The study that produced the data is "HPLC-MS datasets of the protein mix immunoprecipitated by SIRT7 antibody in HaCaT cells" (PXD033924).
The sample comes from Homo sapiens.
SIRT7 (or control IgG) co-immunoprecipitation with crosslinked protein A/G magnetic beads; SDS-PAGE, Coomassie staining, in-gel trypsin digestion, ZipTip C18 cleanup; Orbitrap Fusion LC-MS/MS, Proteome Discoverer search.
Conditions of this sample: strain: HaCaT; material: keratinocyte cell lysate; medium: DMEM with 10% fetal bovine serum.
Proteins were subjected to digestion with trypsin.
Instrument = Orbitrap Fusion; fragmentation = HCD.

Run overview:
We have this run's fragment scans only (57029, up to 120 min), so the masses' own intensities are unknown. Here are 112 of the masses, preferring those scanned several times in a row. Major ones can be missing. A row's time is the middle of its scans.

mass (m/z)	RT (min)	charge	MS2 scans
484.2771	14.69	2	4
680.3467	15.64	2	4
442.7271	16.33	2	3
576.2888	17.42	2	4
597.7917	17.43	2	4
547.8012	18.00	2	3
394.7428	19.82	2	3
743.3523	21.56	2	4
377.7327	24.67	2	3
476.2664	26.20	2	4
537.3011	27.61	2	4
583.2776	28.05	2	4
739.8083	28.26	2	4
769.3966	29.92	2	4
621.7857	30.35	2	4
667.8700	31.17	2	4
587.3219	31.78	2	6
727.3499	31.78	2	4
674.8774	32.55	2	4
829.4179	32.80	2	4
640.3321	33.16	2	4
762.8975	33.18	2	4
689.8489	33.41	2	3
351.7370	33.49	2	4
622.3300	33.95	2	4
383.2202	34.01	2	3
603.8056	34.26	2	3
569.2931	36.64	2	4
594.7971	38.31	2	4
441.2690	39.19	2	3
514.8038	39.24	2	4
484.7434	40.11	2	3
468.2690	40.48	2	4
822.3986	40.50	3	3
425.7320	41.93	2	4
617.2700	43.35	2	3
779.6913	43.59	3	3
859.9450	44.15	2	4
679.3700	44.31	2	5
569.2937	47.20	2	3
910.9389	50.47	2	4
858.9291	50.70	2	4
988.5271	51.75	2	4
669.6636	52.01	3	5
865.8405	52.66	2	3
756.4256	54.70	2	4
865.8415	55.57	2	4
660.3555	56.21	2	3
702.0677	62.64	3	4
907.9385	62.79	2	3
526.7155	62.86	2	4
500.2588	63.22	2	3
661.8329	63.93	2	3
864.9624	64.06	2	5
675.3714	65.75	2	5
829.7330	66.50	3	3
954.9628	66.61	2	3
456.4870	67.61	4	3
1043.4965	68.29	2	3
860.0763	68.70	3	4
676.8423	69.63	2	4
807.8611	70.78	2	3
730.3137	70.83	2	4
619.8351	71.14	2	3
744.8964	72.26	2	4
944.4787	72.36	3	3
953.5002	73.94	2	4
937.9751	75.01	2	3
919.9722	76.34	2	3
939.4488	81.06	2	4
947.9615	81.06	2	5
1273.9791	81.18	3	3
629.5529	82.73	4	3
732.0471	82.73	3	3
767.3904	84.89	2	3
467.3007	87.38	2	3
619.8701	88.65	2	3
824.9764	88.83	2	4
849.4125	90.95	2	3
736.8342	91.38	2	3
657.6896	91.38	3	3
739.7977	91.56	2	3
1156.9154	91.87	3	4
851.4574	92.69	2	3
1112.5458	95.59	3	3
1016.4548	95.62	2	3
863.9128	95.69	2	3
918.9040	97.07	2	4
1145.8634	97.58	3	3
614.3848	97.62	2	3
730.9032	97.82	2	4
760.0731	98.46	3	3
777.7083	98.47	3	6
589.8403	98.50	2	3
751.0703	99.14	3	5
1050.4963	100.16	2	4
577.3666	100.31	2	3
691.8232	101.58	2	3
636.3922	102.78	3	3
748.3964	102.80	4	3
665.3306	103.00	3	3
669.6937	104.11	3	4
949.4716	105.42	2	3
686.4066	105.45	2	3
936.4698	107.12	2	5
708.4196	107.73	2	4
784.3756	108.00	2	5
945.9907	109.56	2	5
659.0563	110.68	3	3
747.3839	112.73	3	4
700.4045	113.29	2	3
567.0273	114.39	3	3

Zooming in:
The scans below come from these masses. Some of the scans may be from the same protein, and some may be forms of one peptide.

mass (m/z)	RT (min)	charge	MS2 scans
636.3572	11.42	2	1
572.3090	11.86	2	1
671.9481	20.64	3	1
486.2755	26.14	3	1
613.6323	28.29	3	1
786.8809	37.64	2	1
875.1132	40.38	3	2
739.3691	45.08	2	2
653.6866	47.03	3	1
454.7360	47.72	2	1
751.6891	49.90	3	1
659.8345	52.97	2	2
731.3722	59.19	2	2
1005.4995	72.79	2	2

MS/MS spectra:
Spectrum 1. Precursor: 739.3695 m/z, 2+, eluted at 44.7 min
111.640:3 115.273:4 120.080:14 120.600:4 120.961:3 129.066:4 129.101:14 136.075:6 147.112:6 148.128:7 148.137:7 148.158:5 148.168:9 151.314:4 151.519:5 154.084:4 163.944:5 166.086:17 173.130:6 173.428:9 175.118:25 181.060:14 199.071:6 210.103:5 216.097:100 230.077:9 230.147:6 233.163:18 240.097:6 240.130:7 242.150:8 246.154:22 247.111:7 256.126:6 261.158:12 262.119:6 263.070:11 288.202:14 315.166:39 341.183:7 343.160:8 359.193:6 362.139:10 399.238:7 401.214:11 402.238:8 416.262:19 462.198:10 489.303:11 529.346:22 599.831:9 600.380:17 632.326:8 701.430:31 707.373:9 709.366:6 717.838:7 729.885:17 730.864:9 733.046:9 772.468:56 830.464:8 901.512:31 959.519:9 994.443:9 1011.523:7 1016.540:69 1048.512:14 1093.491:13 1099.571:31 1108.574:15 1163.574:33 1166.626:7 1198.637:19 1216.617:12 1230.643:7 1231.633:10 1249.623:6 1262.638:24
Ranking:
* SQVM[Oxidation]DEATALQLR, secure, 99%
Assignments:
y1: 175.118
y2: 288.202
y3: 416.262
y4: 529.346
y5: 600.380
y6: 701.430
y7: 772.468
y8: 901.512
y9: 1016.540
y10: 1163.574
y11: 1262.638
b2: 216.097
b3: 315.166
b4: 462.198
y3-NH3: 399.238
y10-CH4SO: 1099.571
y11-CH4SO: 1198.637
b2-NH3: 199.071
p-CH4SO^2+: 707.373
p-NH3^2+: 730.864
int. LQ: 242.150
int. VM[Oxidation]: 247.111
int. M[Oxidation]D: 263.070
int. VM[Oxidation]D: 362.139

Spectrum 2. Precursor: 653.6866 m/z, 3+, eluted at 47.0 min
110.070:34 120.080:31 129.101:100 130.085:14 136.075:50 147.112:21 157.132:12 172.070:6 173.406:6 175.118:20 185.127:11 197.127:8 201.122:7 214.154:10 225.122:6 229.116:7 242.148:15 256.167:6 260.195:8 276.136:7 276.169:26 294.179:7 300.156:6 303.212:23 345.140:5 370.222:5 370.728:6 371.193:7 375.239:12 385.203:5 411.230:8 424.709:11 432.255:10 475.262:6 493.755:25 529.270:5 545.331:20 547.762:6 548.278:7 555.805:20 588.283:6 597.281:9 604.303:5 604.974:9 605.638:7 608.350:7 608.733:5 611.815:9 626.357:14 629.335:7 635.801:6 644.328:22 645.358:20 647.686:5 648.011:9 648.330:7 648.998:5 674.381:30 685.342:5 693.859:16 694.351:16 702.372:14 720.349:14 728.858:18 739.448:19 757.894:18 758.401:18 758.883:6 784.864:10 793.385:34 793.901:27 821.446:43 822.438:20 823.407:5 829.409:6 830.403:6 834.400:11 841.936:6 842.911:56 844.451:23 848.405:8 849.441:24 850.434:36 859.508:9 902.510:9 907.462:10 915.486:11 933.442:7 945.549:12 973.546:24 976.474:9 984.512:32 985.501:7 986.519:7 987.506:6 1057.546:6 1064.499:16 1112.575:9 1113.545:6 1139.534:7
Ranking:
* RVPATTLYAHFEQANIK, secure, 99%
Assignments:
y1: 147.112
y2: 260.195
y6: 702.372
y7: 849.441
y8: 986.519
y8^2+: 493.755
y9: 1057.546
y9^2+: 529.270
b6: 626.357
b7: 739.448
b7^2+: 370.222
b8: 902.510
b9: 973.546
b10^2+: 555.805
b11^2+: 629.335
b12^2+: 693.859
b13^2+: 757.894
b15^2+: 850.434
y1-H2O: 129.101
y1-NH3: 130.085
y6-NH3: 685.342
b2-NH3^2+: 120.080
b6-H2O: 608.350
a9: 945.549
p-H2O^3+: 647.686
p-NH3^3+: 648.011
int. PATT: 371.193
immonium H: 110.070
immonium Y: 136.075
b13^2+ M+1: 758.401

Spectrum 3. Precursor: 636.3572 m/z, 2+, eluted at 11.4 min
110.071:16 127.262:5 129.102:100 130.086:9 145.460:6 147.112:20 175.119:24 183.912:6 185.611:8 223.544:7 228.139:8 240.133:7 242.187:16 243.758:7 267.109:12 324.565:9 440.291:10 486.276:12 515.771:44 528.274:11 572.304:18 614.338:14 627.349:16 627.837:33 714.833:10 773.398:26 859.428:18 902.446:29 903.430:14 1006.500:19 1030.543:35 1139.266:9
Ranking:
* KIKELQNAGDR, secure, 99%
Assignments:
y1: 175.119
y7: 773.398
y8: 902.446
y9: 1030.543
y9^2+: 515.771
y10^2+: 572.304
b2: 242.187
p-H2O^2+: 627.349
p-NH3^2+: 627.837

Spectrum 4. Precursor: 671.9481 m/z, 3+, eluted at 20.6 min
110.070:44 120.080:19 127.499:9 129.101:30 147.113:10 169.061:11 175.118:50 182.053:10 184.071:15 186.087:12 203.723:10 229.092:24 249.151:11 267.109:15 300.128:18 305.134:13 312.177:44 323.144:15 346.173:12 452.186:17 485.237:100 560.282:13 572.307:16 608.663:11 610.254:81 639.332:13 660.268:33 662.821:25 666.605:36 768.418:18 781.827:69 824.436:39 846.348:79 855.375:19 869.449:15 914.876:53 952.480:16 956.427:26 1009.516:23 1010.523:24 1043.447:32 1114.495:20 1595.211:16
Ranking:
* GQHEMSEMDGRWEEHR, probable, 90%
Assignments:
y1: 175.118
y2: 312.177
y7^2+: 485.237
y12^2+: 781.827
y13^2+: 846.348
y14^2+: 914.876
y14^3+: 610.254
b2: 186.087
b3: 323.144
b4: 452.186
b2-NH3: 169.061
b3-H2O: 305.134
int. HE: 267.109
immonium H: 110.070

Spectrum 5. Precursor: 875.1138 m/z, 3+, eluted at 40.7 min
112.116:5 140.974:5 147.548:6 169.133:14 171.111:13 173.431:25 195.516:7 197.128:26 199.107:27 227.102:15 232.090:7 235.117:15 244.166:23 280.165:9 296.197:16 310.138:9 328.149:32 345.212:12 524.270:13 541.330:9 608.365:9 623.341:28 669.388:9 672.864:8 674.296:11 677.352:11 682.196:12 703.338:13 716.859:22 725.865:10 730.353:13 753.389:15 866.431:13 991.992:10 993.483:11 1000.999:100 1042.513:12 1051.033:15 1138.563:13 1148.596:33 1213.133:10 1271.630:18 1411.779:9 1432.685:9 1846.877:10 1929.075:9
Ranking:
* TPEPVVPTAPEPHPTTSTDQPVTPK, probable, 90%
Assignments:
y2: 244.166
y3: 345.212
y5: 541.330
y6: 669.388
y12: 1271.630
y14^2+: 753.389
y16^2+: 866.431
y19^2+: 1000.999
y22^2+: 1148.596
y23^2+: 1213.133
b2: 199.107
b3: 328.149
b5: 524.270
b6: 623.341
y19-H2O^2+: 991.992
b3-H2O: 310.138
a2: 171.111
int. PV-CO: 169.133
int. PV: 197.128
int. PE: 227.102
int. PH: 235.117
int. PVV: 296.197

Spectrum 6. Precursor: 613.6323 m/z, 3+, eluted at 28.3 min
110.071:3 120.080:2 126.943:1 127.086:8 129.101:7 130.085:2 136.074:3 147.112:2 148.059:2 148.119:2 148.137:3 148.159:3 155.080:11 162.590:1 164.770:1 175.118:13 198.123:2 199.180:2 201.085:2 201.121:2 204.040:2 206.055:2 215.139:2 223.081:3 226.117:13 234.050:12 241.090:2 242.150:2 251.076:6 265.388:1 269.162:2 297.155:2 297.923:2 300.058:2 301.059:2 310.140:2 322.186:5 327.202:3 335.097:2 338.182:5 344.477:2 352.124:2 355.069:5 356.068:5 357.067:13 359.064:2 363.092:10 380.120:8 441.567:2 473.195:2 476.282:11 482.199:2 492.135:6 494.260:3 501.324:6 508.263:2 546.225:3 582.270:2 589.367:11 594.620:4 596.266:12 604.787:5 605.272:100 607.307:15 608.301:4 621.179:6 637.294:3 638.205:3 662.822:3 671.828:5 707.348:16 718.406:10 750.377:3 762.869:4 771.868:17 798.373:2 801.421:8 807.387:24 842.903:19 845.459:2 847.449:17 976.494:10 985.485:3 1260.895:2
Ranking:
* GPAAEAEPEHSFDGLRR, secure, 99%
Assignments:
y1: 175.118
y4: 501.324
y8^2+: 494.260
y10^2+: 607.307
y11^2+: 671.828
y12^2+: 707.348
y13^2+: 771.868
y14^2+: 807.387
y15^2+: 842.903
y16^3+: 594.620
b2: 155.080
b3: 226.117
b4: 297.155
y11-H2O^2+: 662.822
y13-H2O^2+: 762.869
y14-H2O^2+: 798.373
a2: 127.086
a3: 198.123
a4: 269.162
immonium H: 110.071
immonium F: 120.080

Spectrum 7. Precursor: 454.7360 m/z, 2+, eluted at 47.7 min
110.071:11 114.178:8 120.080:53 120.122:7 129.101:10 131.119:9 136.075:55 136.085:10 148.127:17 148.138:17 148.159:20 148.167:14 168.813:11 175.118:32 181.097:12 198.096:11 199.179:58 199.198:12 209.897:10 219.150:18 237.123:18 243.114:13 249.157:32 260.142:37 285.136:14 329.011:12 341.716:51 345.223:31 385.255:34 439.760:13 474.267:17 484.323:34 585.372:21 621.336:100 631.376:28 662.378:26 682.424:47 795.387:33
Ranking:
* LC[+71.0371]FEGLR, probable, 90%
Assignments:
y1: 175.118
y3: 345.223
y4: 474.267
y5: 621.336
y6: 795.387
a2: 260.142
immonium F: 120.080

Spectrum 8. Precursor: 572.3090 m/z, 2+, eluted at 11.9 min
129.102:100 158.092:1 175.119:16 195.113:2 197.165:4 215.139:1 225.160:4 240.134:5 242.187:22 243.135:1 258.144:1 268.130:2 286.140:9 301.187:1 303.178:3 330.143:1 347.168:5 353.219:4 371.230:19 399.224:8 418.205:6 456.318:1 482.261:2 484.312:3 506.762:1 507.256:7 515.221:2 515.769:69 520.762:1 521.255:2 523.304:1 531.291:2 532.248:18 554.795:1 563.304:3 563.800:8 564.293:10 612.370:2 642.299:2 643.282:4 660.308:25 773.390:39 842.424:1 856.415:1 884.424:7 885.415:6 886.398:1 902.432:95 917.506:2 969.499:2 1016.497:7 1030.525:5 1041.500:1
Against scan 3, the neutral mass is about 128.10 Da lighter. Shared peaks include that scan's y1, y7, y8, y9 and y9^2+.
Ranking:
* IKELQNAGDR, secure, 99%
Assignments:
y1: 175.119
y3: 347.168
y4: 418.205
y5: 532.248
y6: 660.308
y7: 773.390
y8: 902.432
y9: 1030.525
y9^2+: 515.769
b2: 242.187
b3: 371.230
b4: 484.312
b5: 612.370
b9: 969.499
y1-NH3: 158.092
y3-NH3: 330.143
y5-NH3: 515.221
y6-H2O: 642.299
y6-NH3: 643.282
y8-H2O: 884.424
y8-NH3: 885.415
y9-H2O^2+: 506.762
y9-NH3^2+: 507.256
b2-NH3: 225.160
b3-H2O: 353.219
a4: 456.318
p-H2O^2+: 563.304
p-NH3^2+: 563.800
int. EL-CO: 215.139
int. KE-H2O: 240.134
int. EL: 243.135
int. KE: 258.144

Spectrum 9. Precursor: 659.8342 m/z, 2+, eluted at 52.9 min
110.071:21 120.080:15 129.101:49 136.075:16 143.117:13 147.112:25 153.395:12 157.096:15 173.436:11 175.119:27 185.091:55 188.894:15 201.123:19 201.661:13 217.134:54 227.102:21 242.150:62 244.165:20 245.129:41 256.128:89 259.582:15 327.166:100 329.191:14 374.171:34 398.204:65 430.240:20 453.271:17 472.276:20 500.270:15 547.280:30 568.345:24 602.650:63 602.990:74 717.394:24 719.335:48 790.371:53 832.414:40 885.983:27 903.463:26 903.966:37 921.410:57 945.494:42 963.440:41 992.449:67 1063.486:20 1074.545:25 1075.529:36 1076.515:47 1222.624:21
Ranking:
* PFELDTSVTPGR, secure, 99%
Assignments:
y1: 175.119
y3: 329.191
y4: 430.240
y7: 717.394
y8: 832.414
y9: 945.494
y10: 1074.545
b2: 245.129
b3: 374.171
b7: 790.371
a2: 217.134
int. TPG: 256.128
immonium F: 120.080

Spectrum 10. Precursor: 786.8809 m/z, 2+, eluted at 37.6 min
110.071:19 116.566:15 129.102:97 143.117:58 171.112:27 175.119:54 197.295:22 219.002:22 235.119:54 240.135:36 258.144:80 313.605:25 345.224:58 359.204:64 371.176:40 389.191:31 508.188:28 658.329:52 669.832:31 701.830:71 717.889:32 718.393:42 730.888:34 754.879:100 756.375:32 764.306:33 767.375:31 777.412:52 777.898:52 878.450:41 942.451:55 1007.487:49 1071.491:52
Ranking:
* AVSMLEADHM[Oxidation]LPSR, secure, 99%
Assignments:
y1: 175.119
y3: 359.204
y6: 756.375
y8: 942.451
y9: 1071.491
y12^2+: 701.830
b2: 171.112
b3: 258.144
b4: 389.191
y8-CH4SO: 878.450
y9-CH4SO: 1007.487
y12-CH4SO^2+: 669.832
b3-H2O: 240.135
b4-H2O: 371.176
a2: 143.117
p-CH4SO^2+: 754.879
immonium H: 110.071

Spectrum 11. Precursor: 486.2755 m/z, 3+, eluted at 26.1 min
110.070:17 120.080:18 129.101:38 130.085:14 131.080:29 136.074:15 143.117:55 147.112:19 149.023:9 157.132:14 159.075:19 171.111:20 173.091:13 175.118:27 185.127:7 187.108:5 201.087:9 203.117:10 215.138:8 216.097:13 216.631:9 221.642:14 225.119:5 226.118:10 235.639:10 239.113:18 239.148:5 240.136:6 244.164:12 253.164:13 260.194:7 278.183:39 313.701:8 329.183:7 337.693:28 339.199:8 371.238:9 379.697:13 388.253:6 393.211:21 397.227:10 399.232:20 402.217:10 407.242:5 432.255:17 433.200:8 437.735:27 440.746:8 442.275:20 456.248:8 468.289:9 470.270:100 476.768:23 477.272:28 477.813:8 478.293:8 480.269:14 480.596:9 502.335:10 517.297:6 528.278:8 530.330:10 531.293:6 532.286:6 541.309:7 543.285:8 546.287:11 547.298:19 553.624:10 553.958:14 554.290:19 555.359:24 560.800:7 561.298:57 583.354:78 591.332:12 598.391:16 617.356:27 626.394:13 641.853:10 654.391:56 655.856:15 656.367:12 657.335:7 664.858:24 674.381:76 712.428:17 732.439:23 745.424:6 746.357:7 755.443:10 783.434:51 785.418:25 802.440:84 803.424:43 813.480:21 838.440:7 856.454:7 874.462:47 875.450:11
Ranking:
* LREAIAELEREK, secure, 99%
Assignments:
y1: 147.112
y3: 432.255
y3^2+: 216.631
y4: 561.298
y5: 674.381
y5^2+: 337.693
y6: 803.424
y6^2+: 402.217
y7: 874.462
y7^2+: 437.735
b3: 399.232
b4: 470.270
b4^2+: 235.639
b5: 583.354
b6: 654.391
b7: 783.434
b10^2+: 591.332
b11^2+: 655.856
y1-H2O: 129.101
y1-NH3: 130.085
y4-H2O: 543.285
y5-H2O: 656.367
y5-NH3^2+: 329.183
y6-H2O: 785.418
y6-H2O^2+: 393.211
y7-H2O: 856.454
b2-NH3: 253.164
a3: 371.238
a4: 442.275
a5: 555.359
a6: 626.394
a7: 755.443
p-H2O^3+: 480.269
p-NH3^3+: 480.596
int. AI-CO: 157.132
int. EA-CO: 173.091
int. AI: 185.127
int. EA: 201.087
int. ELER: 528.278

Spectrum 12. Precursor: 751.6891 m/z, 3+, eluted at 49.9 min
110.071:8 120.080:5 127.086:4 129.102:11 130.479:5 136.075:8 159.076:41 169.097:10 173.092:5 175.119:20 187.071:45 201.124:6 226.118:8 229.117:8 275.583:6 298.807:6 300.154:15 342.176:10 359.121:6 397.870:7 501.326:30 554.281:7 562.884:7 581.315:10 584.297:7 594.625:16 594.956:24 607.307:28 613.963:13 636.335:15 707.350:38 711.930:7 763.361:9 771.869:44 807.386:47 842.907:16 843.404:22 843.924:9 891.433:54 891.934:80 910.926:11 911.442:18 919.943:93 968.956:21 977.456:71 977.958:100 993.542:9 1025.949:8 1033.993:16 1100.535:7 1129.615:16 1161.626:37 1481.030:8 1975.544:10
Relative to scan 6, this peptide measures about 414.17 Da heavier. The peaks in common include that scan's y1, y4, y10^2+, y12^2+, y13^2+, y14^2+ and y15^2+.
Ranking:
* DALDGPAAEAEPEHSFDGLRR, secure, 99%
Assignments:
y1: 175.119
y4: 501.326
y10^2+: 607.307
y12^2+: 707.350
y13^2+: 771.869
y14^2+: 807.386
y15^2+: 842.907
y16^2+: 891.433
y17^2+: 919.943
y18^2+: 977.456
y19^2+: 1033.993
b2: 187.071
b3: 300.154
y13-NH3^2+: 763.361
a2: 159.076
int. PA: 169.097
int. LD-CO: 201.124
int. GPA: 226.118
int. LD: 229.117
immonium H: 110.071
immonium F: 120.080
y15^2+ M+1: 843.404
y16^2+ M+1: 891.934
y18^2+ M+1: 977.958

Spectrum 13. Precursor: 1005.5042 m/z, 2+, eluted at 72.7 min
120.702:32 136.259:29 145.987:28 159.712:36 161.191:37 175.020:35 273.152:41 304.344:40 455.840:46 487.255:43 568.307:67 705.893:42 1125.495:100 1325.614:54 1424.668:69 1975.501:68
Ranking:
* TVTNAVVTVPAYFNDS[Formyl]QR, outside chance, 35%
Assignments:
y9: 1125.495
y11: 1325.614
y12: 1424.668
b5: 487.255
b6-H2O: 568.307

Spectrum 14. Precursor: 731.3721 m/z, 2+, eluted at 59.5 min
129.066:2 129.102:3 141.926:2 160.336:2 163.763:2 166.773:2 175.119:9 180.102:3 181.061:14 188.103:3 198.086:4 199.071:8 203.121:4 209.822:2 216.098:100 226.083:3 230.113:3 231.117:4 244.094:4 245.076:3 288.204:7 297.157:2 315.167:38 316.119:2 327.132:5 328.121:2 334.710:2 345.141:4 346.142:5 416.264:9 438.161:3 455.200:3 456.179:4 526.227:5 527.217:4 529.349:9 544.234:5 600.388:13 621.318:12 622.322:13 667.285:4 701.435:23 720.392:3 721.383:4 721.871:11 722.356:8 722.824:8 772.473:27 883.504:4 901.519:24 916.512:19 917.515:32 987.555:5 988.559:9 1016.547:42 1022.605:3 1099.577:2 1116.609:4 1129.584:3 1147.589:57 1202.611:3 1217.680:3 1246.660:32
Relative to scan 1, the neutral mass is about 15.99 Da lighter. Recurring here: that scan's y2, y3, y4, y5, y6, y7, y8 and y9. Shifted by that mass: scan 1's y10 to 1147.589, y11 to 1246.660.
Ranking:
* SQVMDEATALQLR, secure, 99%
Assignments:
y1: 175.119
y2: 288.204
y3: 416.264
y4: 529.349
y5: 600.388
y6: 701.435
y7: 772.473
y8: 901.519
y9: 1016.547
y10: 1147.589
y11: 1246.660
b2: 216.098
b3: 315.167
y8-H2O: 883.504
y10-H2O: 1129.584
b2-H2O: 198.086
b2-NH3: 199.071
b3-H2O: 297.157
a2: 188.103
p-H2O^2+: 722.356
int. VM-CO: 203.121
int. VM: 231.117
int. DEA: 316.119
int. VMD: 346.142
Probably co-isolated: QDTQAPVVPYWR (2+, m/z 730.37): b2 244.094, b3 345.141, y4 621.318, y5 720.392, y7 916.512, y8 987.555

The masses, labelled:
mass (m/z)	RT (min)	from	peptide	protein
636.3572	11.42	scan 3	KIKELQNAGDR	PLEC
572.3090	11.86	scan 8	IKELQNAGDR	PLEC
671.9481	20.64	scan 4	GQHEMSEMDGRWEEHR	DSG2
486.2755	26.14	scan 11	LREAIAELEREK	PLEC
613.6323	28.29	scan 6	GPAAEAEPEHSFDGLRR	PLEC
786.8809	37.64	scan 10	AVSMLEADHM[Oxidation]LPSR	PKP2
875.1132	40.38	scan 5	TPEPVVPTAPEPHPTTSTDQPVTPK	MDC1
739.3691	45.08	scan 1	SQVM[Oxidation]DEATALQLR	PLEC
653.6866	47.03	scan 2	RVPATTLYAHFEQANIK	NUP54
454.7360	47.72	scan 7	LC[+71.0371]FEGLR	PLEC
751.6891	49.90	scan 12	DALDGPAAEAEPEHSFDGLRR	PLEC
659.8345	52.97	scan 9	PFELDTSVTPGR	PWP2
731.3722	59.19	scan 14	SQVMDEATALQLR	PLEC
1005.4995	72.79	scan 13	TVTNAVVTVPAYFNDS[Formyl]QR (only a guess)	HSPA8, if the peptide is right

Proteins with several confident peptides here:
- Scans 1, 3, 6, 7, 8, 11, 12 and 14: 7 peptides of Plectin (PLEC, Q15149). These scans cover residues 808-818, 2585-2596, 2768-2788, 3109-3115 and 4037-4049 of its 4684 residues.